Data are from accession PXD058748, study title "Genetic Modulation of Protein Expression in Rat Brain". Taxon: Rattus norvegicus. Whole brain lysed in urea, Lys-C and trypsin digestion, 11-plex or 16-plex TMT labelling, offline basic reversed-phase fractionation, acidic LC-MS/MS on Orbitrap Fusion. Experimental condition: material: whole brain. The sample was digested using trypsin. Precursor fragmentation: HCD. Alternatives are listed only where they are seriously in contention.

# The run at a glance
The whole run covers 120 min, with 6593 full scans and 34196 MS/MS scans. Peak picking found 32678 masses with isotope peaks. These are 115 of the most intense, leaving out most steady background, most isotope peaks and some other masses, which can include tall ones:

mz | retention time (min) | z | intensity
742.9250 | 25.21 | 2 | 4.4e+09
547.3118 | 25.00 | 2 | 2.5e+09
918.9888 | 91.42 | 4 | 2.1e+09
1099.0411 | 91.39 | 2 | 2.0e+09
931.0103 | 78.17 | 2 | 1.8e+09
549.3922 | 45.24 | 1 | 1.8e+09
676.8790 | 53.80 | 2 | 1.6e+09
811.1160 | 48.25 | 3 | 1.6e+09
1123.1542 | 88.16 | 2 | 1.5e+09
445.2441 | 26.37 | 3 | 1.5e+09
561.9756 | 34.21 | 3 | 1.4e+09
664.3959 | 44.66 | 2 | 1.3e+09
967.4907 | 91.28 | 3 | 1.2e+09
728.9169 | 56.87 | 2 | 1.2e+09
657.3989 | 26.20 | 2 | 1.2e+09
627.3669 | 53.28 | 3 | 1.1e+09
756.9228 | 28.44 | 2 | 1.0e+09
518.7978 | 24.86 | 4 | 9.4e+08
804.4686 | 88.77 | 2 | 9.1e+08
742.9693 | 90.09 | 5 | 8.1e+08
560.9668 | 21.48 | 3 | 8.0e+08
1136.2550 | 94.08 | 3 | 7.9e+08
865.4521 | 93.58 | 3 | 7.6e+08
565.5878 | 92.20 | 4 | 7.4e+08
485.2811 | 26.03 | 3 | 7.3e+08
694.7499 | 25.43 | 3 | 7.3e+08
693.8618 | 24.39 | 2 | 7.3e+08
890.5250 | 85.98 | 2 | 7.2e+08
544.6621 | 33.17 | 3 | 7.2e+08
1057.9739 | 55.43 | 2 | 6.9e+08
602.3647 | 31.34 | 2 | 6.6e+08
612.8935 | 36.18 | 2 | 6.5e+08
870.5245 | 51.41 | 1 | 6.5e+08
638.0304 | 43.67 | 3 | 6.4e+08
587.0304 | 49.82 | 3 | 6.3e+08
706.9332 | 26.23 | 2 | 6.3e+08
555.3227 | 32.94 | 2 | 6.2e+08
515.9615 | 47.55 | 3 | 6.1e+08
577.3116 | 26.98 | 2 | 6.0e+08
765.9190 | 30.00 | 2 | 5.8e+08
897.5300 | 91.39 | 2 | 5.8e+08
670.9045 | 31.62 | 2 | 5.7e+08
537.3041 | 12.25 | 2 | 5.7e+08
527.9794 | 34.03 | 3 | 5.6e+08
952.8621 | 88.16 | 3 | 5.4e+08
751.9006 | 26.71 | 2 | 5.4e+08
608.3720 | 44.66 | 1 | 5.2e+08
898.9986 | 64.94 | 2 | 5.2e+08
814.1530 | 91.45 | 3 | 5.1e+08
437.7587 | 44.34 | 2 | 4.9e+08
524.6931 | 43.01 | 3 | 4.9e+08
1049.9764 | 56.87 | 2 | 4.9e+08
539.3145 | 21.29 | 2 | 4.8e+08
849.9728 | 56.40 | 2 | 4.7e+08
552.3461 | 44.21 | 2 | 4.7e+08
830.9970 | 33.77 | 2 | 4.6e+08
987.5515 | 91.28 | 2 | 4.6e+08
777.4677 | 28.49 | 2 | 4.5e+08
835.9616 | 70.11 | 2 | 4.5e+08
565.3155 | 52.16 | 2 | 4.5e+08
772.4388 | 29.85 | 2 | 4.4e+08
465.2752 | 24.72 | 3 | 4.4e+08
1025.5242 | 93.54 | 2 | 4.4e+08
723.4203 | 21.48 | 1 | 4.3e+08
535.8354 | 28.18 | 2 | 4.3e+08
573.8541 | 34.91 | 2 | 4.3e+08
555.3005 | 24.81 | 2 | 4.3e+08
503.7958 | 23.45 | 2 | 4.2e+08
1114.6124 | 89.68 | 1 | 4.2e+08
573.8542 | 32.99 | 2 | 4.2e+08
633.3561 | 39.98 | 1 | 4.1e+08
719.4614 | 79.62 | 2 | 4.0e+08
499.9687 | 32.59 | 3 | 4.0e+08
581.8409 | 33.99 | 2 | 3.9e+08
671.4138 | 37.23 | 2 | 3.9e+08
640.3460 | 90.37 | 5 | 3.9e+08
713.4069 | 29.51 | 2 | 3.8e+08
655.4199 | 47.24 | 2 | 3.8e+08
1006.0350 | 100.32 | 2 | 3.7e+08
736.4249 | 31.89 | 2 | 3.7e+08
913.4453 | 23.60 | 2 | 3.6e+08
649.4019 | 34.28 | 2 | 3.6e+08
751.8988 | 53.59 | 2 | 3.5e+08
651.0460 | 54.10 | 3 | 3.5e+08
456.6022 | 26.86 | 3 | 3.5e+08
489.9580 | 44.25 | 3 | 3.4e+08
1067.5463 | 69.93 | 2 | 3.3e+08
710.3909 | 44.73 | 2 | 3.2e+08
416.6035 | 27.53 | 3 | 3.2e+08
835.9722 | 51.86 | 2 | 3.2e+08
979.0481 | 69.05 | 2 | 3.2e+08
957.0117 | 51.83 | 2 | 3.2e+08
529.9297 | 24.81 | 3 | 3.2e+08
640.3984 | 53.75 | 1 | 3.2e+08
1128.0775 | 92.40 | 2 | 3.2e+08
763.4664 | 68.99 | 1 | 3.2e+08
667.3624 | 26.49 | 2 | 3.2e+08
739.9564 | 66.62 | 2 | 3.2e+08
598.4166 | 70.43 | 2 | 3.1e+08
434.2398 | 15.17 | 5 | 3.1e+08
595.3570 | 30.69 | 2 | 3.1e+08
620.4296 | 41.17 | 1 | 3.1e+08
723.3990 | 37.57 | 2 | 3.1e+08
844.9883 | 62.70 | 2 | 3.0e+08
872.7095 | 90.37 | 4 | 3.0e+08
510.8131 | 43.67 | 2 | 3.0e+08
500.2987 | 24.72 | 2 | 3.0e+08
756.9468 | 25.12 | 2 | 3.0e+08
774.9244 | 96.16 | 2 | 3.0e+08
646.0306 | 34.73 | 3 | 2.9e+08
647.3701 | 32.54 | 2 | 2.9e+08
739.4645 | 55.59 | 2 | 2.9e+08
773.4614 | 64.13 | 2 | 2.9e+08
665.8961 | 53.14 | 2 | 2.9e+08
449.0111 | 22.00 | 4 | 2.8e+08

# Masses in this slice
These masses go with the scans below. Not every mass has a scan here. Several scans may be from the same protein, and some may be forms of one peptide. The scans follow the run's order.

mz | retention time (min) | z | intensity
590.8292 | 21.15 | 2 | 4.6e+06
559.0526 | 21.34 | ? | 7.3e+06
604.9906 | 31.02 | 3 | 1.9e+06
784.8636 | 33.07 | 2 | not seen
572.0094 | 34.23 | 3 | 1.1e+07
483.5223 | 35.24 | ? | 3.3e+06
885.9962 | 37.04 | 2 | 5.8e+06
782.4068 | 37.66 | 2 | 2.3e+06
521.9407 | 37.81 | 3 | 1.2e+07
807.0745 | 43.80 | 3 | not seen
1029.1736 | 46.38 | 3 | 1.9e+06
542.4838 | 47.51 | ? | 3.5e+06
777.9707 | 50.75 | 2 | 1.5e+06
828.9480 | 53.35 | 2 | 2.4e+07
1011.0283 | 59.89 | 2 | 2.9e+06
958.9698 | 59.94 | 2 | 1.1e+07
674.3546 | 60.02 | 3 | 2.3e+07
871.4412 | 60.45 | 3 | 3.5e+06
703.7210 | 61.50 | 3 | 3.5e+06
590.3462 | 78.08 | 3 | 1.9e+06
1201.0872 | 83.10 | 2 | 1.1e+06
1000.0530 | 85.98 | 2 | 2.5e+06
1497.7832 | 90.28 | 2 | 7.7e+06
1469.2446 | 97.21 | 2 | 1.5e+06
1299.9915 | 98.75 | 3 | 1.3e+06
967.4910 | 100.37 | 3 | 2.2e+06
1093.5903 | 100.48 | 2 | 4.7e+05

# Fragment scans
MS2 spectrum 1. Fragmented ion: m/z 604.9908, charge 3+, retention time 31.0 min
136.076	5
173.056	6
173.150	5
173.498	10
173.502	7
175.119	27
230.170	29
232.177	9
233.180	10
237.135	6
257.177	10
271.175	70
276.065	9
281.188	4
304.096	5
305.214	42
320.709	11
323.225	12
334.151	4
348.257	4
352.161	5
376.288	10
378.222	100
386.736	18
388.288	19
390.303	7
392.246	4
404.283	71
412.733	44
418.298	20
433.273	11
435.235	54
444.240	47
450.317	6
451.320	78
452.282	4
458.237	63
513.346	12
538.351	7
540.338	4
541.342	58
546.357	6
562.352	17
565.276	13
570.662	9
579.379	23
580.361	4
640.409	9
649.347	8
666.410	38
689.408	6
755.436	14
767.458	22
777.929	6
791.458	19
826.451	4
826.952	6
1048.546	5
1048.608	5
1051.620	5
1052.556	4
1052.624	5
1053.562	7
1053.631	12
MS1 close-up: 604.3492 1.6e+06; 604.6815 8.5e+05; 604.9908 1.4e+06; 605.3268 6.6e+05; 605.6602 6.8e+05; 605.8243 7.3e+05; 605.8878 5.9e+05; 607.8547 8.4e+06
Shortlist:
  [TMTpro]-VHVDC[Carbamidomethyl]MTSQK[TMTpro] (99%)
From: Multifunctional protein CAD (Cad, A0A8I5ZMM2)
Peaks accounted for: int HV = 237.14, b2 2+ = 271.18, int DC[Carbamidomethyl] = 276.07, intact tag = 305.21, b3 2+ = 320.71, int HVD = 352.16, a1 = 376.29, b4 2+ = 378.22, b1 = 404.28, y1 = 451.32, b5 2+ = 458.24, a2 = 513.35, b2 = 541.34, y2-NH3 = 562.35, b7-H2O 2+ = 565.28, y2 = 579.38, b3 = 640.41, y3 = 666.41, b4 = 755.44, y4 = 767.46

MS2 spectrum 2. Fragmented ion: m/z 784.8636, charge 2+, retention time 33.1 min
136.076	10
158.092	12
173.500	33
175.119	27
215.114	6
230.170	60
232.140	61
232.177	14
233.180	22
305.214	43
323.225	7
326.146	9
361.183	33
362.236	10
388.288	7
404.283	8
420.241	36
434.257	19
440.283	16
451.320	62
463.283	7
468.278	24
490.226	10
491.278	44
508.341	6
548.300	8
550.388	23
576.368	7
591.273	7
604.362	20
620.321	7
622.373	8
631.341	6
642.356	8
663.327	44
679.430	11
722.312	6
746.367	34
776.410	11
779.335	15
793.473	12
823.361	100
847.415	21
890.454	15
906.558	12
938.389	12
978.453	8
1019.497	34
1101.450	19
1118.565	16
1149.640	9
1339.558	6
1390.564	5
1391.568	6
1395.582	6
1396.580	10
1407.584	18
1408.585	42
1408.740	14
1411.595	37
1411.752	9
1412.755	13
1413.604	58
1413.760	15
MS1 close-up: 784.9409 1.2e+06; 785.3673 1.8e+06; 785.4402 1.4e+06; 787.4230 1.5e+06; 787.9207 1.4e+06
Shortlist:
  [TMTpro]-YYDTMTEEGR (99%)
From: Sodium/potassium/calcium exchanger 2 (Slc24a2, O54701)
Peaks accounted for: imm. Y = 136.08, y1-NH3 = 158.09, y1 = 175.12, y2-NH3 = 215.11, y2 = 232.14, intact tag = 305.21, y3 = 361.18, a1 = 440.28, b1 = 468.28, y4 = 490.23, y5 = 591.27, b2 = 631.34, y6 = 722.31, b3 = 746.37, y7 = 823.36, b4 = 847.42, y8 = 938.39, b5 = 978.45, y9 = 1101.45

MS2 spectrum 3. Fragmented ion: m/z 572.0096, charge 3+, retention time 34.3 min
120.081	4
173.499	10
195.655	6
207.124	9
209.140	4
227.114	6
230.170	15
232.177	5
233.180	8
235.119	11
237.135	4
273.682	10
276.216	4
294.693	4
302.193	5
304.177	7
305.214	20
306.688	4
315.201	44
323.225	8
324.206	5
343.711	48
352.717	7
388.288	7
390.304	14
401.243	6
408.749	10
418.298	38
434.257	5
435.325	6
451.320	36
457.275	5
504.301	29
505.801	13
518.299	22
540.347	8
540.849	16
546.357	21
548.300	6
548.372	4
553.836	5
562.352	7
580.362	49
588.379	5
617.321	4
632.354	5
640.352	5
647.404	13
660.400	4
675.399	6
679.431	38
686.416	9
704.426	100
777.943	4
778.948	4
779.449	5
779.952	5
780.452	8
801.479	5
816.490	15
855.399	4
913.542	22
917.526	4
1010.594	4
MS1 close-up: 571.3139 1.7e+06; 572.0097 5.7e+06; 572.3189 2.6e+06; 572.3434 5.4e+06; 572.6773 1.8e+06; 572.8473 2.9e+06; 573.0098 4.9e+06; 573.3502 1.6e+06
Shortlist:
  [TMTpro]-IQTGPPHVEK[TMTpro] (99%)
From: 5-oxoprolinase (Oplah, P97608)
Peaks accounted for: int PH-CO = 207.12, int HV-CO = 209.14, int PH = 235.12, int HV = 237.14, intact tag = 305.21, a1 = 390.30, y4 2+ = 408.75, b1 = 418.30, y1 = 451.32, y5 2+ = 457.28, y6 2+ = 505.80, b7 2+ = 518.30, b2 = 546.36, y2-H2O = 562.35, y2 = 580.36, b9 2+ = 632.35, y9-NH3 2+ = 640.35, b3 = 647.40, y3 = 679.43, b4-H2O = 686.42, b4 = 704.43, b5 = 801.48, y4 = 816.49, y5 = 913.54, y6 = 1010.59

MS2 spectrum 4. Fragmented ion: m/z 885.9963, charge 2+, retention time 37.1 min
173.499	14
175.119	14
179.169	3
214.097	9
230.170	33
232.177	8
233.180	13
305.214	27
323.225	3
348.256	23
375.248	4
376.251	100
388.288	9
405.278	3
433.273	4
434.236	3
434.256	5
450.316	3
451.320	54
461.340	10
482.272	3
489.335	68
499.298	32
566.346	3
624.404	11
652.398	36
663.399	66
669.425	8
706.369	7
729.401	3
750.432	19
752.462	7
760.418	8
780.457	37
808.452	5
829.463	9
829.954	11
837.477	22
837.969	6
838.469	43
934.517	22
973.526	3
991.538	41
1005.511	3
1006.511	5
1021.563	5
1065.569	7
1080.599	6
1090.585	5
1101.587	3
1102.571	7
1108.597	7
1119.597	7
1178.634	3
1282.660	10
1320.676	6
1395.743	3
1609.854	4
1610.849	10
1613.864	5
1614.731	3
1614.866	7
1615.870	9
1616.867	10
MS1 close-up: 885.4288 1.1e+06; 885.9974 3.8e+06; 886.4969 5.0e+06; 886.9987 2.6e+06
Shortlist:
  [TMTpro]-AIYQGPSSPDK[TMTpro] (99%)
From: Catechol O-methyltransferase (Comt, P22734)
Peaks accounted for: intact tag = 305.21, a1 = 348.26, b1 = 376.25, y1 = 451.32, a2 = 461.34, b2 = 489.34, y2 = 566.35, a3 = 624.40, b3 = 652.40, y3 = 663.40, y4 = 750.43, a4 = 752.46, b4 = 780.46, b5 = 837.48, y7-H2O = 973.53, y7 = 991.54, b7 = 1021.56, a8 = 1080.60, b8-H2O = 1090.59, y8-H2O = 1101.59, y8-NH3 = 1102.57, b8 = 1108.60, y8 = 1119.60, y9 = 1282.66, b10 = 1320.68, y10 = 1395.74

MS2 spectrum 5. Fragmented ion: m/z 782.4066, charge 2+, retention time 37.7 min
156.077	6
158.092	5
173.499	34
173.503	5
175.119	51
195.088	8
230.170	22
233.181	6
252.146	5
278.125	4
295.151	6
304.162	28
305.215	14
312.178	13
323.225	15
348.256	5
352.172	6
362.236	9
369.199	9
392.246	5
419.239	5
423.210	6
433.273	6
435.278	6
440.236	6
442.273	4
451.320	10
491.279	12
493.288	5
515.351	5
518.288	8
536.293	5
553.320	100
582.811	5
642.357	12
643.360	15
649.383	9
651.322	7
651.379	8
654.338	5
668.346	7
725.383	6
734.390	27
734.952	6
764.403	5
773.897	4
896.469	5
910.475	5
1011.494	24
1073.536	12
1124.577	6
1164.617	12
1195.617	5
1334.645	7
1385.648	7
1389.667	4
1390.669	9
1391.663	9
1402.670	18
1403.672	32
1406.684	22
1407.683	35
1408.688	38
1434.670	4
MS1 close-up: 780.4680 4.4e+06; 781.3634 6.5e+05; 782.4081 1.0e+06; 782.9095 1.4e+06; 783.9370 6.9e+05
Shortlist:
  [TMTpro]-GEYEIDIAGHR (99%)
From: Pyruvate dehydrogenase phosphatase regulatory subunit, mitochondrial (Pdpr, A0A8I5ZQQ3)
Peaks accounted for: y1-NH3 = 158.09, y1 = 175.12, y2-NH3 = 295.15, intact tag = 305.22, y2 = 312.18, y3-NH3 = 352.17, b1 = 362.24, y3 = 369.20, y4-NH3 = 423.21, y4 = 440.24, b2 = 491.28, y5-NH3 = 536.29, y5 = 553.32, y6-NH3 = 651.32, b3 = 654.34, y6 = 668.35, y7-NH3 = 764.40, prec-NH3 2+ = 773.90, b5 = 896.47, y8 = 910.48, b6 = 1011.49, y9 = 1073.54, b7 = 1124.58, b8 = 1195.62

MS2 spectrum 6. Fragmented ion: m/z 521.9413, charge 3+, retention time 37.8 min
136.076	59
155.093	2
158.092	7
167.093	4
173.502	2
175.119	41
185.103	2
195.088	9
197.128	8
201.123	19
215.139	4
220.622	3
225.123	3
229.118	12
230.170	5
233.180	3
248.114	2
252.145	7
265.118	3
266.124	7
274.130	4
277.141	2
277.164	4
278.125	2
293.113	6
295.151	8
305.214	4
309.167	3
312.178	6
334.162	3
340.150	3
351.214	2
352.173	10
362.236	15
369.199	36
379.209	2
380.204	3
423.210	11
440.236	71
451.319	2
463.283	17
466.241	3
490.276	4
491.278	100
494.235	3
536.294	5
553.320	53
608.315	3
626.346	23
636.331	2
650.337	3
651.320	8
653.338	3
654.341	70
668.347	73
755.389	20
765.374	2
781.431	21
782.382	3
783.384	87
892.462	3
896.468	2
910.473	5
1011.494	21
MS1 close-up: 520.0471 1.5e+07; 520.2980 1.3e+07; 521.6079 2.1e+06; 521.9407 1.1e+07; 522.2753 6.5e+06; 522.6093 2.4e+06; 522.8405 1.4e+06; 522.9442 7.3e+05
Same neutral mass as scan 5, at another charge and at about the same time. The peaks in common include that scan's b6, y1, y2, y3, y4, y5, y6 and y8.
Shortlist:
  [TMTpro]-GEYEIDIAGHR (99%)
From: Pyruvate dehydrogenase phosphatase regulatory subunit, mitochondrial (Pdpr, A0A8I5ZQQ3)
Peaks accounted for: imm. Y = 136.08, y1-NH3 = 158.09, int GH-CO = 167.09, y1 = 175.12, y3 2+ = 185.10, int GH = 195.09, int ID-CO = 201.12, y4 2+ = 220.62, int ID = 229.12, int EY-CO = 265.12, int AGH = 266.12, y5 2+ = 277.16, int EY = 293.11, y2-NH3 = 295.15, intact tag = 305.21, y2 = 312.18, y3-NH3 = 352.17, b1 = 362.24, y3 = 369.20, int IAGH = 379.21, y4-NH3 = 423.21, y4 = 440.24, a2 = 463.28, b2 = 491.28, y5-NH3 = 536.29, y5 = 553.32, a3 = 626.35, b3-H2O = 636.33, y6-H2O = 650.34, y6-NH3 = 651.32, b3 = 654.34, y6 = 668.35, a4 = 755.39, b4-H2O = 765.37, y7 = 781.43, b4 = 783.38, y8-H2O = 892.46, b5 = 896.47, y8 = 910.47, b6 = 1011.49

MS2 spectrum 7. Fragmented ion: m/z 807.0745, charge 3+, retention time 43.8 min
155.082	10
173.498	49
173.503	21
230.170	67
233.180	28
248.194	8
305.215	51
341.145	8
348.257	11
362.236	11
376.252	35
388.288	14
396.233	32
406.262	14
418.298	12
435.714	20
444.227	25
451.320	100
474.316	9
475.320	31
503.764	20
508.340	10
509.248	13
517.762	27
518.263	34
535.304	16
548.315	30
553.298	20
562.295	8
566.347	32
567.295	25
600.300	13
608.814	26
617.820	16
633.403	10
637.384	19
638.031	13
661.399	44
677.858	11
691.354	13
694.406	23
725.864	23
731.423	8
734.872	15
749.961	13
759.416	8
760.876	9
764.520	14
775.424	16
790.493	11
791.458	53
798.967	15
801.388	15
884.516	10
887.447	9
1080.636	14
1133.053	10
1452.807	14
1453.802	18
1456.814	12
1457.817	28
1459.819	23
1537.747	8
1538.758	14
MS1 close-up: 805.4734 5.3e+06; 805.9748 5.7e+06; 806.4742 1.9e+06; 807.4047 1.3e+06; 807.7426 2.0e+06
Shortlist:
  [TMTpro]-RC[Carbamidomethyl]HEFVTFSC[Carbamidomethyl]PGADK[TMTpro] (99%)
From: Protein kinase C alpha type (Prkca, P05696) (or a close relative)
Peaks accounted for: intact tag = 305.22, int PGAD = 341.15, y5 2+ = 396.23, b4-NH3 2+ = 435.71, b4 2+ = 444.23, y1 = 451.32, b5-NH3 2+ = 509.25, b5 2+ = 517.76, b5 2+ isotope = 518.26, y2 = 566.35, b6 2+ = 567.30, y13 3+ = 600.30, b7-H2O 2+ = 608.81, b7 2+ = 617.82, y3 = 637.38, b8 2+ = 691.35, y4 = 694.41, b9-H2O 2+ = 725.86, b9 2+ = 734.87, y5 = 791.46, b4 = 887.45

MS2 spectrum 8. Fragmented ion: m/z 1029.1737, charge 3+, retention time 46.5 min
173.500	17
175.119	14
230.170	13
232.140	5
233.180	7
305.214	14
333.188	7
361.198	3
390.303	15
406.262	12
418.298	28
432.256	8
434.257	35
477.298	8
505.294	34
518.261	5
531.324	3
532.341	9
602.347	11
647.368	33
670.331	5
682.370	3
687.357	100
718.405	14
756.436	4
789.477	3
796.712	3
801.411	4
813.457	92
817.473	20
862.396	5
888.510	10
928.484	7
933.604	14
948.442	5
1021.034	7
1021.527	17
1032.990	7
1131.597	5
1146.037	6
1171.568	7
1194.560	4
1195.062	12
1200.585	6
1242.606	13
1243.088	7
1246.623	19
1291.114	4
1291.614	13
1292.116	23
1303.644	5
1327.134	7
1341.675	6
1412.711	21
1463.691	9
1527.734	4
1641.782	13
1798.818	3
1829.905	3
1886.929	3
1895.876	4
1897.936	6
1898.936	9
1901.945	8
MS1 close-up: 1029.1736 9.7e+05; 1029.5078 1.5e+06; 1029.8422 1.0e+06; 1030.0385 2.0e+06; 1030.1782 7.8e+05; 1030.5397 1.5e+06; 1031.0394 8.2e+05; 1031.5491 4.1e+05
Shortlist:
  [TMTpro]-EAPPPPESPRPPGPPATSGC[Carbamidomethyl]DPAGTWR (90%)
From: Serine/threonine-protein kinase DCLK2 (Dclk2, Q5MPA9)
Peaks accounted for: y1 = 175.12, intact tag = 305.21, y2 = 361.20, a1 = 406.26, b1 = 434.26, a2 = 477.30, b2 = 505.29, int PPPPE = 518.26, b3 = 602.35, y6-NH3 = 670.33, y6 = 687.36, y17 2+ = 862.40, y25 2+ = 1291.11, b24-H2O 2+ = 1303.64
Likely also present: [TMTpro]-INDAVANEDGPQVVTGR (2+), giving y2 = 232.14, y3 = 333.19, y4 = 432.26, y5 = 531.32, b2 = 532.34, b3 = 647.37, b4 = 718.41, y7 = 756.44, y8 = 813.46, b5 = 817.47, b6 = 888.51, y9 = 928.48, b8 = 1131.60, y11 = 1171.57, y12 = 1242.61, b9 = 1246.62, y13 = 1341.68, y14 = 1412.71, y15 = 1527.73, y16 = 1641.78

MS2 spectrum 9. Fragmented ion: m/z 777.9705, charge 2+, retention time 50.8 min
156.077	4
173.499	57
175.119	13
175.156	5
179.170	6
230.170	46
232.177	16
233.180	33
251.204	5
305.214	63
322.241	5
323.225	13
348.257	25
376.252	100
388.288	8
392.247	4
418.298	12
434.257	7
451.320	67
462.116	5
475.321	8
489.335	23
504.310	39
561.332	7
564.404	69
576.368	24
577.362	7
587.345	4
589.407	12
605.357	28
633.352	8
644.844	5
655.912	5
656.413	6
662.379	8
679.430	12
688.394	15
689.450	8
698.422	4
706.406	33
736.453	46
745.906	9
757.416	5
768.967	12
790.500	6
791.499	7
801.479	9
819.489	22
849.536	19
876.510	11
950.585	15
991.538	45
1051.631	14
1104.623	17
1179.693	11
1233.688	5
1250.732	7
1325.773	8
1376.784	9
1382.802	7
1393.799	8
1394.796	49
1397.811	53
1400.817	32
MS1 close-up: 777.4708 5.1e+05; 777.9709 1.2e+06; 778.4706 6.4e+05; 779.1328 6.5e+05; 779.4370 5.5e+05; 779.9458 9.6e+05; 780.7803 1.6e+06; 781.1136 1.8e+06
Shortlist:
  [TMTpro]-AQTTLGDLK[TMTpro] (99%)
From: Complexin 3 (Cplx3, D4ABY0)
Peaks accounted for: intact tag = 305.21, a1 = 348.26, b1 = 376.25, y1 = 451.32, b2 = 504.31, y2 = 564.40, a3 = 577.36, b3-H2O = 587.35, b3 = 605.36, y3 = 679.43, b4-H2O = 688.39, b4 = 706.41, y4 = 736.45, prec-H2O 2+ = 768.97, a5 = 791.50, b5-H2O = 801.48, b5 = 819.49, y5 = 849.54, b6 = 876.51, y6 = 950.59, b7 = 991.54, y7 = 1051.63, b8 = 1104.62, y8 = 1179.69

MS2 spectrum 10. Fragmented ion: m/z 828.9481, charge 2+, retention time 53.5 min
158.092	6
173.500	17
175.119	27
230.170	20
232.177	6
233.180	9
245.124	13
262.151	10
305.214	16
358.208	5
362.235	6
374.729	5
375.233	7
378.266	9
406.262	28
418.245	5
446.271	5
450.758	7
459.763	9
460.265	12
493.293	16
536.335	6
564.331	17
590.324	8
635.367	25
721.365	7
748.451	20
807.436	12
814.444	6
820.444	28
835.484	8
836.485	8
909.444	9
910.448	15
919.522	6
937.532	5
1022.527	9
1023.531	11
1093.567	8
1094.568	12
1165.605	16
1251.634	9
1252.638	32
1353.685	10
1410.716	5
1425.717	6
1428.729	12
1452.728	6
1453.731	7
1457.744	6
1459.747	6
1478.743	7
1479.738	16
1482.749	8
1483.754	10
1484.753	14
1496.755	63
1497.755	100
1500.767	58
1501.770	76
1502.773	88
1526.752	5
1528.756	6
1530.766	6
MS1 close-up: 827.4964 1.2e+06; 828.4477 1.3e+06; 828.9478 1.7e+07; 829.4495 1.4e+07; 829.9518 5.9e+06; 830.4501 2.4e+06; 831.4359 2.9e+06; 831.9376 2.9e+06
Shortlist:
  [TMTpro]-TSAALSTMGSAISR (99%)
From: Tumor protein D54 (Tpd52l2, Q6PCT3)
Peaks accounted for: y1-NH3 = 158.09, y1 = 175.12, y2-NH3 = 245.12, y2 = 262.15, intact tag = 305.21, y3-NH3 = 358.21, y3 = 375.23, a1 = 378.27, b1 = 406.26, y4 = 446.27, b2 = 493.29, a3 = 536.34, b3 = 564.33, y6 = 590.32, b4 = 635.37, y7 = 721.37, b5 = 748.45, b6 = 835.48, b6 isotope = 836.49, y9 = 909.44, y10 = 1022.53, y10 isotope = 1023.53, y11 = 1093.57, y13 = 1251.63

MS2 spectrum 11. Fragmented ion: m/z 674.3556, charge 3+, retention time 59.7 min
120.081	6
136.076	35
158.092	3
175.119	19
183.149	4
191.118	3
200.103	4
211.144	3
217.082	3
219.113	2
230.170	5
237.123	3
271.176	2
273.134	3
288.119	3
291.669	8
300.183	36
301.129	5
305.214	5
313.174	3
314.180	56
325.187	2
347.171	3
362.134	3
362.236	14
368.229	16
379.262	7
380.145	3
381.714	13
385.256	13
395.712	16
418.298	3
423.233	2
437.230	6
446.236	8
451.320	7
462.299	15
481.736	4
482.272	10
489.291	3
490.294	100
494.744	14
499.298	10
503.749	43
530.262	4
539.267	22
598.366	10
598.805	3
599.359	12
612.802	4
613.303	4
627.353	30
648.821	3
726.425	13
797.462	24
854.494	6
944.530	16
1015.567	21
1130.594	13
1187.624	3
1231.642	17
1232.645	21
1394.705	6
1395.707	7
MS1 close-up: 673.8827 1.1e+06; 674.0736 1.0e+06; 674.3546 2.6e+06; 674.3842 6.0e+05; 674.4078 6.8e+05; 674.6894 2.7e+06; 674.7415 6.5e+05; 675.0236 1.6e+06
Shortlist:
  [TMTpro]-GQHYTDAFAQVNPLR (99%)
From: glutathione transferase (Gstt3, A0A8I6GKZ0)
Peaks accounted for: imm. F = 120.08, imm. Y = 136.08, y1-NH3 = 158.09, y1 = 175.12, int PL-CO = 183.15, int AF-CO = 191.12, int AQ = 200.10, int PL = 211.14, int TD = 217.08, int AF = 219.11, y2-NH3 = 271.18, int HY-CO = 273.13, int TDA = 288.12, int HY = 301.13, intact tag = 305.21, b3 2+ = 314.18, int NPL = 325.19, int FAQ = 347.17, int YTD-H2O = 362.13, b1 = 362.24, y3-NH3 = 368.23, int YTD = 380.15, y3 = 385.26, b4 2+ = 395.71, b5-H2O 2+ = 437.23, b5 2+ = 446.24, a2 = 462.30, y4-NH3 = 482.27, b2 = 490.29, b6-H2O 2+ = 494.74, y4 = 499.30, b6 2+ = 503.75, b7-H2O 2+ = 530.26, b7 2+ = 539.27, y5 = 598.37, a3 = 599.36, b8 2+ = 612.80, b8 2+ isotope = 613.30, b3 = 627.35, y6 = 726.43, y7 = 797.46, y8 = 944.53, y9 = 1015.57, y10 = 1130.59, y11 = 1231.64, y11 isotope = 1232.65, y12 = 1394.71, y12 isotope = 1395.71

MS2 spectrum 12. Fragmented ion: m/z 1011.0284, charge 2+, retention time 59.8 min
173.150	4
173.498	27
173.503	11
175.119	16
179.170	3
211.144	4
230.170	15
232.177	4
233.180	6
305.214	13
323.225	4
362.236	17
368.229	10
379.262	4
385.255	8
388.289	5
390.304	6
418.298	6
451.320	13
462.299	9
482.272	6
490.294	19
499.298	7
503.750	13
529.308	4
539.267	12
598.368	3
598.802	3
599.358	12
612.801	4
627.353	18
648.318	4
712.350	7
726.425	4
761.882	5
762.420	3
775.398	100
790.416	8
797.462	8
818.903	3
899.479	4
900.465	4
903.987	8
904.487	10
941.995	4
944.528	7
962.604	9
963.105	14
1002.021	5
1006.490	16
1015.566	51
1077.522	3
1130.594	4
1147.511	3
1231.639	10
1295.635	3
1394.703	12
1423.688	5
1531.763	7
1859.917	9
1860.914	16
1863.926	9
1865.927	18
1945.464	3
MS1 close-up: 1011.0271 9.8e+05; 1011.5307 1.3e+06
The same neutral mass as scan 11, at another charge and at about the same time. Shared peaks include that scan's y5, y6, y7, y8, y9, y10, y11 and y12.
Shortlist:
  [TMTpro]-GQHYTDAFAQVNPLR (99%)
From: glutathione transferase (Gstt3, A0A8I6GKZ0)
Peaks accounted for: y1 = 175.12, int PL = 211.14, intact tag = 305.21, b1 = 362.24, y3-NH3 = 368.23, y3 = 385.26, a2 = 462.30, y4-NH3 = 482.27, b2 = 490.29, y4 = 499.30, b7 2+ = 539.27, y5 = 598.37, a3 = 599.36, b8 2+ = 612.80, b3 = 627.35, b9 2+ = 648.32, b10 2+ = 712.35, y6 = 726.43, b11 2+ = 761.88, a4 = 762.42, b4 = 790.42, y7 = 797.46, b12 2+ = 818.90, y8 = 944.53, prec-H2O 2+ = 1002.02, b6 = 1006.49, y9 = 1015.57, b7 = 1077.52, y10 = 1130.59, y11 = 1231.64, b9 = 1295.64, y12 = 1394.70, b10 = 1423.69, y13 = 1531.76

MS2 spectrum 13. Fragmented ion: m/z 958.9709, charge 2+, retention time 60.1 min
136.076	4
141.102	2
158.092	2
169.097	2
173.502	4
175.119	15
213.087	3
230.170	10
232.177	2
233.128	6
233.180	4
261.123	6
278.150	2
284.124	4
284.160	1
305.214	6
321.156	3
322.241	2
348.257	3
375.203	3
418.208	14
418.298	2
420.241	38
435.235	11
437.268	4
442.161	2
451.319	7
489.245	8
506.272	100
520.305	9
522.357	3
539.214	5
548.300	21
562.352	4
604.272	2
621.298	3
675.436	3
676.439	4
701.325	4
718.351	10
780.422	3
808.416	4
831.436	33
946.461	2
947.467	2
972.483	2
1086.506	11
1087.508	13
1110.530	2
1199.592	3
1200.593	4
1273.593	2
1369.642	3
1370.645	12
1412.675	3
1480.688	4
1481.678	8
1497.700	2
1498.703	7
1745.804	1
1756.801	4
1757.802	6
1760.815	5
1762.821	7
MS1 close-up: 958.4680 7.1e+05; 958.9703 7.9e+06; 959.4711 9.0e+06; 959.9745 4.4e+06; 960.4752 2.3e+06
Shortlist:
  [TMTpro]-DQPYYDIPDAPYR (99%)
From: Phosphatidylinositol 4-kinase alpha (Pi4ka, O08662)
Peaks accounted for: imm. Y = 136.08, int AP-CO = 141.10, y1-NH3 = 158.09, int AP = 169.10, y1 = 175.12, int PD = 213.09, int PY-CO = 233.13, int PY = 261.12, int PDA = 284.12, intact tag = 305.21, y2-NH3 = 321.16, y3-NH3 = 418.21, b1 = 420.24, y3 = 435.24, int YYD = 442.16, y4-NH3 = 489.25, y4 = 506.27, a2 = 520.31, int PYYD = 539.21, b2 = 548.30, y5-NH3 = 604.27, y5 = 621.30, y6-NH3 = 701.33, y6 = 718.35, a4 = 780.42, b4 = 808.42, y7 = 831.44, y8 = 946.46, b6 = 1086.51, b6 isotope = 1087.51, b7 = 1199.59, b7 isotope = 1200.59, y11 = 1369.64, y12 = 1497.70

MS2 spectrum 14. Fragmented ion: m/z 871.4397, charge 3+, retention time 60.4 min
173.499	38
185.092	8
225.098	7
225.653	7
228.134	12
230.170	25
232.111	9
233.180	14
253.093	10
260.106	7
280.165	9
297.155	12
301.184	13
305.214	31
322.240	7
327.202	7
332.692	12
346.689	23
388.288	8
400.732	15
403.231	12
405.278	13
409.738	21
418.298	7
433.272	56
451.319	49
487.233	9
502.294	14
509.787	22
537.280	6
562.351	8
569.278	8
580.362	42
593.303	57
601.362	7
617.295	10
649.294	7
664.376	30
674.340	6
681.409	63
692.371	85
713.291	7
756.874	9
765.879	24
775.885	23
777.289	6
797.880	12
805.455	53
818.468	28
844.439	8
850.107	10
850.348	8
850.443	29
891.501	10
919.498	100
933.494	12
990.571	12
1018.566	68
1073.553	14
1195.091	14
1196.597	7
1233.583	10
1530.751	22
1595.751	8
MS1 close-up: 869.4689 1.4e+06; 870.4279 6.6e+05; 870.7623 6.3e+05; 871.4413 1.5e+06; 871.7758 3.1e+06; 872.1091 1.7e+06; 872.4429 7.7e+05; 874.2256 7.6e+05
Shortlist:
  [TMTpro]-QC[Carbamidomethyl]VINVPSLC[Carbamidomethyl]GM[Oxidation]DHTEK[TMTpro] (99%)
From: Protein kinase C alpha type (Prkca, P05696)
Peaks accounted for: int PS = 185.09, int DH-CO = 225.10, int IN = 228.13, int C[Carbamidomethyl]V-CO = 232.11, int DH = 253.09, int C[Carbamidomethyl]V = 260.11, intact tag = 305.21, int VIN = 327.20, y3-NH3 2+ = 332.69, y4-H2O 2+ = 400.73, a1 = 405.28, y4 2+ = 409.74, b1 = 433.27, y1 = 451.32, int C[Carbamidomethyl]VIN = 487.23, y7-CH4SO 2+ = 537.28, y2-H2O = 562.35, y7 2+ = 569.28, y2 = 580.36, b2 = 593.30, y8-CH4SO 2+ = 617.30, y8 2+ = 649.29, a3 = 664.38, y3 = 681.41, b3 = 692.37, y11-CH4SO 2+ = 765.88, y11 2+ = 797.88, b4 = 805.46, y4 = 818.47, prec-CH4SO 3+ = 850.11, prec-CH4SO 3+ isotope = 850.44, a5 = 891.50, b5 = 919.50, y5 = 933.49, a6 = 990.57, b6 = 1018.57, y7-CH4SO = 1073.55, y8-CH4SO = 1233.58, y11-CH4SO = 1530.75

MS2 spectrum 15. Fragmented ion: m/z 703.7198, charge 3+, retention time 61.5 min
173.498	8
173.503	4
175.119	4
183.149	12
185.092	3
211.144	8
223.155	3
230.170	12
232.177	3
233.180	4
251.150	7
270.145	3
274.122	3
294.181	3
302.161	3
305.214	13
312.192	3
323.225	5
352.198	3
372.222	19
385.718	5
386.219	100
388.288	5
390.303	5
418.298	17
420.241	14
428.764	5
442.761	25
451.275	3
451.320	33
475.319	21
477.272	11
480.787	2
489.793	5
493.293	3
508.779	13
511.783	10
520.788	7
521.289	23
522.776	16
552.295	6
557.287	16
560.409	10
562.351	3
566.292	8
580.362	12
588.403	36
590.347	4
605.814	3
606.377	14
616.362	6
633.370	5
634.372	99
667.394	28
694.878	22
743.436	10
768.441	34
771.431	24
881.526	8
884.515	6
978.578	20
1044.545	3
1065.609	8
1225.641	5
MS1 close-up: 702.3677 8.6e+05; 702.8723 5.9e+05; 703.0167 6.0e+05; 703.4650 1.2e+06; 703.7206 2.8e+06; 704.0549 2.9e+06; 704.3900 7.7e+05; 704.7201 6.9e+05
Shortlist:
  [TMTpro]-DTLHLC[Carbamidomethyl]SPLTSEK[TMTpro] (99%)
From: Lysosomal Pro-X carboxypeptidase (Prcp, D4AA31)
Peaks accounted for: int PL-CO = 183.15, int SP = 185.09, int PL = 211.14, int LH-CO = 223.16, int LH = 251.15, int LC[Carbamidomethyl] = 274.12, int PLT-H2O = 294.18, intact tag = 305.21, int PLT = 312.19, int TLH = 352.20, b4 2+ = 386.22, b1 = 420.24, b5 2+ = 442.76, y1 = 451.32, y6-H2O 2+ = 480.79, y6 2+ = 489.79, a2 = 493.29, b2 = 521.29, b6 2+ = 522.78, b7-H2O 2+ = 557.29, y2-H2O = 562.35, b7 2+ = 566.29, y2 = 580.36, b8-H2O 2+ = 605.81, a3 = 606.38, b3-H2O = 616.36, b3 = 634.37, y3 = 667.39, a4 = 743.44, y4 = 768.44, b4 = 771.43, y5 = 881.53, b5 = 884.52, y6 = 978.58, b6 = 1044.55, y7 = 1065.61, y8 = 1225.64

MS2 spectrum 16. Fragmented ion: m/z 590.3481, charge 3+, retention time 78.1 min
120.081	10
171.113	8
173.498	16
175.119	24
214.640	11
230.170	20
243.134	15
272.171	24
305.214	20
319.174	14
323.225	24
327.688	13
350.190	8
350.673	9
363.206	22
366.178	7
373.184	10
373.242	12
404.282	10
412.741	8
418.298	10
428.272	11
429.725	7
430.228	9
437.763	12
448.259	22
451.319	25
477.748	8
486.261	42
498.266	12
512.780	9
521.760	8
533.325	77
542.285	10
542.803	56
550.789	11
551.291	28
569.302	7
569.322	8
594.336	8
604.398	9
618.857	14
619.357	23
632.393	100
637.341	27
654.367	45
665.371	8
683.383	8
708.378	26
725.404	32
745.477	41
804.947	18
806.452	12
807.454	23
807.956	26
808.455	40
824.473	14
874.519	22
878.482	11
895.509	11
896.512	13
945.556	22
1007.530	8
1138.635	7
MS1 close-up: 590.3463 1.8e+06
Shortlist:
  [TMTpro]-LDVLEAVAPERPR (99%)
From: Zinc finger MYND domain-containing protein 10 (Zmynd10, Q6AXZ5)
Peaks accounted for: int AV = 171.11, y1 = 175.12, y3 2+ = 214.64, int LE = 243.13, y2 = 272.17, intact tag = 305.21, y5-NH3 2+ = 319.17, y5 2+ = 327.69, y6 2+ = 363.21, y7 2+ = 412.74, b1 = 418.30, y3 = 428.27, y8 2+ = 448.26, y9 2+ = 512.78, b2 = 533.33, y10 2+ = 569.32, a3 = 604.40, y11 2+ = 618.86, b3 = 632.39, y5-NH3 = 637.34, y5 = 654.37, y6-NH3 = 708.38, y6 = 725.40, b4 = 745.48, y7-NH3 = 807.45, y7 = 824.47, b5 = 874.52, y8-NH3 = 878.48, y8 = 895.51, y8 isotope = 896.51, b6 = 945.56, y9-NH3 = 1007.53

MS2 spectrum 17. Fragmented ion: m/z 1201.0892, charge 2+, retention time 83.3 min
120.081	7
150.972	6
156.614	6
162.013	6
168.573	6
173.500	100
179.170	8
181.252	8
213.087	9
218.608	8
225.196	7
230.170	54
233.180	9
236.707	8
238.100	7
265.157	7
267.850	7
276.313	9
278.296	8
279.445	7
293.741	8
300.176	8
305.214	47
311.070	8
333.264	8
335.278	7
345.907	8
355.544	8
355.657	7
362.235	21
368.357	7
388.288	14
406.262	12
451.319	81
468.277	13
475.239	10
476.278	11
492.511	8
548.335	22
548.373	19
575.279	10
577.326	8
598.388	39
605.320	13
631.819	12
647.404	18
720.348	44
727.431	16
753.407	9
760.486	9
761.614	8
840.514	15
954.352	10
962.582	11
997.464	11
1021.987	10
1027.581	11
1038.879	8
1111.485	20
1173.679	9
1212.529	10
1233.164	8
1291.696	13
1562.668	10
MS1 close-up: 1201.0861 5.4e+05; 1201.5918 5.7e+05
Shortlist:
  [TMTpro]-GGGEDFEDTYGELEFK[TMTpro] (99%)
From: Sodium/calcium exchanger 3 (Slc8a3, P70549)
Peaks accounted for: imm. F = 120.08, intact tag = 305.21, b1 = 362.24, y1 = 451.32, b3 = 476.28, a4 = 577.33, y2 = 598.39, b4 = 605.32, b5 = 720.35, y3 = 727.43, y4 = 840.51, b8 = 1111.49, b9 = 1212.53

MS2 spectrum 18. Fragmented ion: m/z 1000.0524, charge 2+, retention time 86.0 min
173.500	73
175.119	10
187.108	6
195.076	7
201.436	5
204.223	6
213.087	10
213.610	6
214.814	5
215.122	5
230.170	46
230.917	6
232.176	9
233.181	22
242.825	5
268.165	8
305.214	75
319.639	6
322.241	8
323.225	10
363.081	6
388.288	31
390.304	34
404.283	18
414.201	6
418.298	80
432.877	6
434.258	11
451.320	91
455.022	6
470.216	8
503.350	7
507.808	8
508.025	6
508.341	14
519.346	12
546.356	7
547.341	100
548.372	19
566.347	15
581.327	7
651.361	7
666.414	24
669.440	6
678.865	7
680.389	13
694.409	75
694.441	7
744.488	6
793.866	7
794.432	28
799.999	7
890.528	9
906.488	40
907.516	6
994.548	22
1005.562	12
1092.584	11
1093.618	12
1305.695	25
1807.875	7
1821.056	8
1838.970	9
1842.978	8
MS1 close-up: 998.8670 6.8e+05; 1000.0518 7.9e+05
Shortlist:
  [TMTpro]-LEFPDVSINNDK[TMTpro] (99%)
From: Basement membrane-specific heparan sulfate proteoglycan core protein (Lama1, D4A409)
Peaks accounted for: int VS = 187.11, int PD = 213.09, intact tag = 305.21, a1 = 390.30, b1 = 418.30, y1 = 451.32, a2 = 519.35, b2 = 547.34, y2 = 566.35, a3 = 666.41, y3 = 680.39, b3 = 694.41, y4 = 794.43, b5 = 906.49, y5 = 907.52, y6 = 994.55, b6 = 1005.56, b7 = 1092.58, y7 = 1093.62, y9 = 1305.70

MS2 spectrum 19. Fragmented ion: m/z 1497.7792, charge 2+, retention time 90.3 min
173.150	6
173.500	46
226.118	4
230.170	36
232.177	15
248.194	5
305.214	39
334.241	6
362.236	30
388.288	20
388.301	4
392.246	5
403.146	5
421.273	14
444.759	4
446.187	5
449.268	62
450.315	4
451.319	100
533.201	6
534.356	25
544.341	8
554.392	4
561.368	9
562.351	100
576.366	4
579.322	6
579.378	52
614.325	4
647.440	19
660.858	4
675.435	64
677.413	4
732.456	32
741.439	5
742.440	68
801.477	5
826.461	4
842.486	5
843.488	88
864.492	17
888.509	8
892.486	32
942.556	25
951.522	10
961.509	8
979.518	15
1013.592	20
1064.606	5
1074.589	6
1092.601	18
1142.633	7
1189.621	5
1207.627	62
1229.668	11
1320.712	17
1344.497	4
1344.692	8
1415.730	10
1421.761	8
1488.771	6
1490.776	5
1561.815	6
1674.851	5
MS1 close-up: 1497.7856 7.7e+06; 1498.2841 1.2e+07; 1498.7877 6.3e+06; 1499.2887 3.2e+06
Shortlist:
  [TMTpro]-GSLLGC[Carbamidomethyl]SIDITSAADSEAVTYQK[TMTpro] (99%)
From: Calpain-2 catalytic subunit (Capn2, Q07009)
Peaks accounted for: intact tag = 305.21, a1 = 334.24, b1 = 362.24, int ADSE = 403.15, a2 = 421.27, b2 = 449.27, y1 = 451.32, a3 = 534.36, b3-H2O = 544.34, y2-H2O = 561.37, b3 = 562.35, y2 = 579.38, a4 = 647.44, b4 = 675.44, b5 = 732.46, y3 = 742.44, y4-NH3 = 826.46, y4 = 843.49, a6 = 864.49, b6 = 892.49, y5 = 942.56, a7 = 951.52, b7-H2O = 961.51, b7 = 979.52, y6 = 1013.59, a8 = 1064.61, b8-H2O = 1074.59, b8 = 1092.60, y7 = 1142.63, b9-H2O = 1189.62, b9 = 1207.63, y8 = 1229.67, b10 = 1320.71, y9 = 1344.69, y10 = 1415.73, b11 = 1421.76, prec-H2O 2+ = 1488.77, b12-H2O = 1490.78, b13-H2O = 1561.82, y13 = 1674.85

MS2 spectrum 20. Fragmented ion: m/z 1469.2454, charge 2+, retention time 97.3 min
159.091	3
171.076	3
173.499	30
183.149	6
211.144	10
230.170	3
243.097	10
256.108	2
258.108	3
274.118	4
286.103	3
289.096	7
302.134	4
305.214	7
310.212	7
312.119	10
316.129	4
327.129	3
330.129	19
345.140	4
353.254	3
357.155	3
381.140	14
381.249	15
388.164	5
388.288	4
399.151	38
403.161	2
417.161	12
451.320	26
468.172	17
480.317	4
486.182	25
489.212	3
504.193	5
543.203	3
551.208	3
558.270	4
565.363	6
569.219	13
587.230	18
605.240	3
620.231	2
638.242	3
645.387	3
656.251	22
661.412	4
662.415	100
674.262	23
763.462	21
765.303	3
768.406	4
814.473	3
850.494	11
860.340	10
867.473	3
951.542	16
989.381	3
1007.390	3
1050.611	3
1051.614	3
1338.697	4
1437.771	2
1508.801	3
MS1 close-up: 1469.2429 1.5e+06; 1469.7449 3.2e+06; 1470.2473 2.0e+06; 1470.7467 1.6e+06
Shortlist:
  [Acetyl]-AESSSTSWELPLVAVC[Carbamidomethyl]QVTSTPNK[TMTpro] (99%)
From: Deaminated glutathione amidase (Nit1, Q7TQ94)
Peaks accounted for: imm. W = 159.09, int LP-CO = 183.15, int LP = 211.14, b2 = 243.10, int SW-H2O = 256.11, int SW = 274.12, int C[Carbamidomethyl]Q = 289.10, a3 = 302.13, intact tag = 305.21, int PLV = 310.21, b3-H2O = 312.12, int WE = 316.13, b3 = 330.13, int PLVA = 381.25, int VC[Carbamidomethyl]Q = 388.16, b4-H2O = 399.15, int SWE = 403.16, b4 = 417.16, y1 = 451.32, int PLVAV = 480.32, b5-H2O = 486.18, int C[Carbamidomethyl]QVT = 489.21, b5 = 504.19, y2 = 565.36, b6-H2O = 587.23, b6 = 605.24, y3-NH3 = 645.39, y3 = 662.42, b7-H2O = 674.26, y4 = 763.46, y5 = 850.49, b8-H2O = 860.34, y6 = 951.54, b9-H2O = 989.38, b9 = 1007.39, y7 = 1050.61, y7 isotope = 1051.61, y9 = 1338.70, y10 = 1437.77, y11 = 1508.80

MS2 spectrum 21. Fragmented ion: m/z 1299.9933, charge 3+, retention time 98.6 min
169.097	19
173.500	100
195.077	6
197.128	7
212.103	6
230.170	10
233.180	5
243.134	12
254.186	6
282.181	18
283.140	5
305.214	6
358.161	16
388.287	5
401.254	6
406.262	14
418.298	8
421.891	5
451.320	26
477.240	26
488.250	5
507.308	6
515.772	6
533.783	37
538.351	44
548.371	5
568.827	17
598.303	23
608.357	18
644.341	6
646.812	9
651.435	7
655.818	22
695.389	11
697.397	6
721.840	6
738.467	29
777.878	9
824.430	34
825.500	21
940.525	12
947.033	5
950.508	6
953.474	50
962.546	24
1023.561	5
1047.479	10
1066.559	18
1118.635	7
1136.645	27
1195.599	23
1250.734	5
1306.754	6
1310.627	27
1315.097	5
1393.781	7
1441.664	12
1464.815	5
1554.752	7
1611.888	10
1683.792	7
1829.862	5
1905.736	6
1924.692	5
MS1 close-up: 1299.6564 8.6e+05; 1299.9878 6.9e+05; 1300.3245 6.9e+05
Shortlist:
  [TMTpro]-TTTSEELEDMLESGNPAIFASGIIM[Oxidation]DSSISK[TMTpro] (90%)
From: Syntaxin-1A (Stx1a, P32851)
Peaks accounted for: int PAI = 282.18, int NPA = 283.14, intact tag = 305.21, int LED = 358.16, b1 = 406.26, y1 = 451.32, b2 = 507.31, y2 = 538.35, b3 = 608.36, y3 = 651.44, b4 = 695.39, y4 = 738.47, b5 = 824.43, y5 = 825.50, y6 = 940.53, b6 = 953.47, y7-CH4SO = 1023.56, b7 = 1066.56, y8-CH4SO = 1136.65, b8 = 1195.60, y10-CH4SO = 1306.75, b9 = 1310.63, y11-CH4SO = 1393.78, b10 = 1441.66, y12-CH4SO = 1464.82, b11 = 1554.75, y13-CH4SO = 1611.89, b12 = 1683.79

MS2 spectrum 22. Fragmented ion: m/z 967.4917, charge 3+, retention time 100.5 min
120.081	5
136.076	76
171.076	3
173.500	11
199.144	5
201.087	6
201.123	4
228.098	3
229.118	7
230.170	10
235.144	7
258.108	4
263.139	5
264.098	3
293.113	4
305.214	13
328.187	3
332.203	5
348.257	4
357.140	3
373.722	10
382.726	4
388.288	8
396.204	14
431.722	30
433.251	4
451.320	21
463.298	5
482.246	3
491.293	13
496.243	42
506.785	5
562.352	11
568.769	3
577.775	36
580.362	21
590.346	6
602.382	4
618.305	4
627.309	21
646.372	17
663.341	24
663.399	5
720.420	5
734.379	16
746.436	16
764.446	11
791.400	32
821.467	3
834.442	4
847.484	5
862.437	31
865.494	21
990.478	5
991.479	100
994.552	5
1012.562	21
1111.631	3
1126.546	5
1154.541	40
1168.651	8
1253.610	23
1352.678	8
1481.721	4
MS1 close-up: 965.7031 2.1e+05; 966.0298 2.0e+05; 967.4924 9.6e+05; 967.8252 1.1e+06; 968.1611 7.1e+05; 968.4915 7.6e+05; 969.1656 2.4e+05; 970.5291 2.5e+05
Shortlist:
  [TMTpro]-ENDQATYFSSVFLQTPEGMK[TMTpro] (90%)
From: Uncharacterized protein (Pilrb2l2, A0A8I5ZXB5)
Peaks accounted for: imm. F = 120.08, imm. Y = 136.08, y5 2+ = 433.25, b3 = 663.34, b4 = 791.40, a5 = 834.44, y5-H2O = 847.48, b5 = 862.44, y5 = 865.49, b7 = 1126.55

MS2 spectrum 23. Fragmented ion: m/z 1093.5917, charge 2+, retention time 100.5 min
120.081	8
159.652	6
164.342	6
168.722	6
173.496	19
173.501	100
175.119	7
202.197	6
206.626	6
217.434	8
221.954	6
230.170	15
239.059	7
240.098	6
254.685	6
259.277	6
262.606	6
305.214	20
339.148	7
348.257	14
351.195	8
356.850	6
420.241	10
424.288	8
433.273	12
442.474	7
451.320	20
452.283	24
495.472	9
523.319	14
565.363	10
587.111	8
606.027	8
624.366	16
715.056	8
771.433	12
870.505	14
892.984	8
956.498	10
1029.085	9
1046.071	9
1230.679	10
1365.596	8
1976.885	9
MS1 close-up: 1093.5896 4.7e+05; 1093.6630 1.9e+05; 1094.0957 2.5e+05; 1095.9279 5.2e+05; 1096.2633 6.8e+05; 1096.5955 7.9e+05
Shortlist:
  [TMTpro]-FATFVFNVFDENK[TMTpro] (99%)
From: Neuronal calcium sensor 1 (Ncs1, P62168)
Peaks accounted for: imm. F = 120.08, intact tag = 305.21, a1 = 424.29, y1 = 451.32, b1 = 452.28, b2 = 523.32, y2 = 565.36, b3 = 624.37, b4 = 771.43, b5 = 870.51, y5 = 956.50, b8 = 1230.68

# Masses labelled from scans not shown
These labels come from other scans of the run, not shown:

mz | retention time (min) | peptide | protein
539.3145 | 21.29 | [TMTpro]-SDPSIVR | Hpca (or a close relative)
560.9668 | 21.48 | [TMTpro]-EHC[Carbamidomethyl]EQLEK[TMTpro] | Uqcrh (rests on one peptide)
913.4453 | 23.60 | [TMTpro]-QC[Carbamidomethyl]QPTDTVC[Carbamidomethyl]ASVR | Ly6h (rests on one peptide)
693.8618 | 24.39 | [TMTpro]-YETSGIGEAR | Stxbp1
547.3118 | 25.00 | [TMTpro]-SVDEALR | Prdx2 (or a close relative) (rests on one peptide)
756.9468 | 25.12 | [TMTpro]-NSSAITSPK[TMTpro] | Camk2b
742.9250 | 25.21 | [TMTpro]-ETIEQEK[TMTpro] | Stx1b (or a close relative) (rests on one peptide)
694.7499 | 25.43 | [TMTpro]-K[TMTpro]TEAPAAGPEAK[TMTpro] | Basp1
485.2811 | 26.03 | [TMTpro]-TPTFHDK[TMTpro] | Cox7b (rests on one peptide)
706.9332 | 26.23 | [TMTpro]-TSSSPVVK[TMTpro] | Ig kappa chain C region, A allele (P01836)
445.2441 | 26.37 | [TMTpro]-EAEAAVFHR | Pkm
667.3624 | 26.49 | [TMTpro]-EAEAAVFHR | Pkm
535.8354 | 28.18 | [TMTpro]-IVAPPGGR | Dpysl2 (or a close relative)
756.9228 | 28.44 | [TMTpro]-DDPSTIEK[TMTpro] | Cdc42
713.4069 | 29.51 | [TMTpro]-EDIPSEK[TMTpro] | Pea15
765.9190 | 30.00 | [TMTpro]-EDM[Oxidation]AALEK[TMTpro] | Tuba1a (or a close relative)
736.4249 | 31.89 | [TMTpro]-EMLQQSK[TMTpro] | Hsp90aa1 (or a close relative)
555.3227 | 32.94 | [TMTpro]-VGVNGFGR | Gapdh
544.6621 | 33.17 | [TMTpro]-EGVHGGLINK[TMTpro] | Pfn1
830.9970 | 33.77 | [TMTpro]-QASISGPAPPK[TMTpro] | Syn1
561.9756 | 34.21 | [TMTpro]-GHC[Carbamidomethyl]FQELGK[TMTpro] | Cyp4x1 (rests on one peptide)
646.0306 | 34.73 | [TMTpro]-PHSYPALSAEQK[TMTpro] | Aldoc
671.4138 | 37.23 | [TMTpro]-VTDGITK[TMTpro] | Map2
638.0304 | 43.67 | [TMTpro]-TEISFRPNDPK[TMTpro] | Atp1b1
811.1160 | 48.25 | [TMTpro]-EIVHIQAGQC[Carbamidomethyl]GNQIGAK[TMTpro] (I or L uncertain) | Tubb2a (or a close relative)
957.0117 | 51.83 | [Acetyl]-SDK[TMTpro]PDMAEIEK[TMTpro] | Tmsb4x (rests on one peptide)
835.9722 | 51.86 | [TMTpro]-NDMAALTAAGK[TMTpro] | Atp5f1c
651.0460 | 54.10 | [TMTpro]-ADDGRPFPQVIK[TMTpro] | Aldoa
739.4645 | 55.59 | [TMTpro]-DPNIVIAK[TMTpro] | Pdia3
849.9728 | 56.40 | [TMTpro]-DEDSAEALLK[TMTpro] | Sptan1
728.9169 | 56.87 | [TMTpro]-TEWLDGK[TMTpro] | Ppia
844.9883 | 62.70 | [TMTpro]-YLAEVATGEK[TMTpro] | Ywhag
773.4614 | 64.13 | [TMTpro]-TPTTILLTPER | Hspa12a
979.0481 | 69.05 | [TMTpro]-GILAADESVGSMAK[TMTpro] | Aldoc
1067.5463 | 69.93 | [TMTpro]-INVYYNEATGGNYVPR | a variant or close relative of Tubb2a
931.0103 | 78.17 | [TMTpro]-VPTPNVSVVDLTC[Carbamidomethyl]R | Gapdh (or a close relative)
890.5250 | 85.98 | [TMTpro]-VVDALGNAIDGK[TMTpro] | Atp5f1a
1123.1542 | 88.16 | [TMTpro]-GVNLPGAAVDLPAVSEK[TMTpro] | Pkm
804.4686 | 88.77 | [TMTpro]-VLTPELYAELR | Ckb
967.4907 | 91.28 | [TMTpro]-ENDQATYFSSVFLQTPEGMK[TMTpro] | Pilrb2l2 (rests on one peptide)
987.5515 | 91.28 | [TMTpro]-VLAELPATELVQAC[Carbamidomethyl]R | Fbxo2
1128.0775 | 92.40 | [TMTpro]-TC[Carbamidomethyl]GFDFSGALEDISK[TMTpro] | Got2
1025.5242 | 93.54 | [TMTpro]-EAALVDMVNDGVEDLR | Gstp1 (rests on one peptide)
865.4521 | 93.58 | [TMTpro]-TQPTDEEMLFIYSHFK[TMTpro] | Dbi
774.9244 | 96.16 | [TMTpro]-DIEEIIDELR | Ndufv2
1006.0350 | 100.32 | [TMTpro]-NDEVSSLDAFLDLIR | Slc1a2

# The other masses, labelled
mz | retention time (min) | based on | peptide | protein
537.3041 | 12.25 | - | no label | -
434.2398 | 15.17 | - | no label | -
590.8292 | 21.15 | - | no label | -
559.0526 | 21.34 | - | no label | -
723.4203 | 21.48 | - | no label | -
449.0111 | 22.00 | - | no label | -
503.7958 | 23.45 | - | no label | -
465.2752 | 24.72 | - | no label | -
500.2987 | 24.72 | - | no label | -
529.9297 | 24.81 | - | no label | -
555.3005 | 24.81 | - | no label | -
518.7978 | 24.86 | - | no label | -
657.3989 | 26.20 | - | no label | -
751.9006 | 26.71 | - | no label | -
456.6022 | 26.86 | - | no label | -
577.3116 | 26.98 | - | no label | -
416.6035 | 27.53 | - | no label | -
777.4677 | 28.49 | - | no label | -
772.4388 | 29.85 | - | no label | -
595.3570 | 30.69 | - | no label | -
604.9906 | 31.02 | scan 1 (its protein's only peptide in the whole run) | [TMTpro]-VHVDC[Carbamidomethyl]MTSQK[TMTpro] | Cad (rests on one peptide)
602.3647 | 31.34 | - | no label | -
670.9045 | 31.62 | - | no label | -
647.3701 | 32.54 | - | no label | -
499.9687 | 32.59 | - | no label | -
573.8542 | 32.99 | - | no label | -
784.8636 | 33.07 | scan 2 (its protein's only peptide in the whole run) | [TMTpro]-YYDTMTEEGR | Slc24a2 (rests on one peptide)
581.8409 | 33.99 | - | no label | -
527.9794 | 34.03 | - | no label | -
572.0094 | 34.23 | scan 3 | [TMTpro]-IQTGPPHVEK[TMTpro] | Oplah
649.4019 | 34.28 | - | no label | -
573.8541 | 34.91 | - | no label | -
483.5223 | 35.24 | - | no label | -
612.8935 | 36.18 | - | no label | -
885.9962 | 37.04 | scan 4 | [TMTpro]-AIYQGPSSPDK[TMTpro] | Comt
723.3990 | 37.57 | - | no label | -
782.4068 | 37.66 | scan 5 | [TMTpro]-GEYEIDIAGHR | Pdpr
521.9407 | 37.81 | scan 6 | [TMTpro]-GEYEIDIAGHR | Pdpr
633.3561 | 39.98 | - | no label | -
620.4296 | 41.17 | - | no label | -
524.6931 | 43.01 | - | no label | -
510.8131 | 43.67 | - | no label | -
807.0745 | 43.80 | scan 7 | [TMTpro]-RC[Carbamidomethyl]HEFVTFSC[Carbamidomethyl]PGADK[TMTpro] | Prkca (or a close relative)
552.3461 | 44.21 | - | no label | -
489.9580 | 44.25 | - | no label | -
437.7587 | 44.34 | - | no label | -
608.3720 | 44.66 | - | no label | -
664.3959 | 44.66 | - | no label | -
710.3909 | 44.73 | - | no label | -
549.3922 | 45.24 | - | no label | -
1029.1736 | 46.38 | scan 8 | [TMTpro]-EAPPPPESPRPPGPPATSGC[Carbamidomethyl]DPAGTWR | Dclk2
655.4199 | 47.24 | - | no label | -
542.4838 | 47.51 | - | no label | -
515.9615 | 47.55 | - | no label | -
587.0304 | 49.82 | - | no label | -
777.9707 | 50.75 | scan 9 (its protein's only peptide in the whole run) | [TMTpro]-AQTTLGDLK[TMTpro] | Cplx3 (rests on one peptide)
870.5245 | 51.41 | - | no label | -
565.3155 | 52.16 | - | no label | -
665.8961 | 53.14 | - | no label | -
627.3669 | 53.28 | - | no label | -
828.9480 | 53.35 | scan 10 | [TMTpro]-TSAALSTMGSAISR | Tpd52l2
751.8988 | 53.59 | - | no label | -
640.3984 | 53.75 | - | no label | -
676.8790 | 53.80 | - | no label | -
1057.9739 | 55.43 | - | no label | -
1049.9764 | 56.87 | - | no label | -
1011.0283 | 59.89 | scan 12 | [TMTpro]-GQHYTDAFAQVNPLR | Gstt3
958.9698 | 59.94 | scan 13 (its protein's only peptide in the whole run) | [TMTpro]-DQPYYDIPDAPYR | Pi4ka (rests on one peptide)
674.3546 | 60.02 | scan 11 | [TMTpro]-GQHYTDAFAQVNPLR | Gstt3
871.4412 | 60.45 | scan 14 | [TMTpro]-QC[Carbamidomethyl]VINVPSLC[Carbamidomethyl]GM[Oxidation]DHTEK[TMTpro] | Prkca
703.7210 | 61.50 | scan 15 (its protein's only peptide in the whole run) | [TMTpro]-DTLHLC[Carbamidomethyl]SPLTSEK[TMTpro] | Prcp (rests on one peptide)
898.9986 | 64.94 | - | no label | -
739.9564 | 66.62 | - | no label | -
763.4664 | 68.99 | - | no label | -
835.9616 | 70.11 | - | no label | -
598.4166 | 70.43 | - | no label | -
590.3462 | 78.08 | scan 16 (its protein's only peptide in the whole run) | [TMTpro]-LDVLEAVAPERPR | Zmynd10 (rests on one peptide)
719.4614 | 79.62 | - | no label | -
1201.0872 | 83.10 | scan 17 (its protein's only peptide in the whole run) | [TMTpro]-GGGEDFEDTYGELEFK[TMTpro] | Slc8a3 (rests on one peptide)
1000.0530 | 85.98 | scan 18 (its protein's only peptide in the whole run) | [TMTpro]-LEFPDVSINNDK[TMTpro] | Lama1 (rests on one peptide)
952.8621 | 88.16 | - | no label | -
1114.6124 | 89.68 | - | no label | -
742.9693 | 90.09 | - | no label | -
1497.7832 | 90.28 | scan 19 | [TMTpro]-GSLLGC[Carbamidomethyl]SIDITSAADSEAVTYQK[TMTpro] | Capn2
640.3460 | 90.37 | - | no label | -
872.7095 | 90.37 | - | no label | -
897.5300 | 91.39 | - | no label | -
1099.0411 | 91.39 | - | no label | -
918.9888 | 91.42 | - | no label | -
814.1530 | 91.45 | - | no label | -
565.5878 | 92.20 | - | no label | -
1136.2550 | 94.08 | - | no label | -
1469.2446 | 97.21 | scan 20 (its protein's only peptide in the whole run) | [Acetyl]-AESSSTSWELPLVAVC[Carbamidomethyl]QVTSTPNK[TMTpro] | Nit1 (rests on one peptide)
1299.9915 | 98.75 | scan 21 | [TMTpro]-TTTSEELEDMLESGNPAIFASGIIM[Oxidation]DSSISK[TMTpro] | Stx1a
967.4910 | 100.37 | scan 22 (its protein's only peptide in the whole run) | [TMTpro]-ENDQATYFSSVFLQTPEGMK[TMTpro] | Pilrb2l2 (rests on one peptide)
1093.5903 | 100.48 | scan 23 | [TMTpro]-FATFVFNVFDENK[TMTpro] | Ncs1

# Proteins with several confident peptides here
- Scans 7 and 14: 2 peptides of Protein kinase C alpha type (Prkca, P05696). These scans cover residues 77-91 and 142-158 of its 672 residues. 1 of the peptides could also come from a close relative.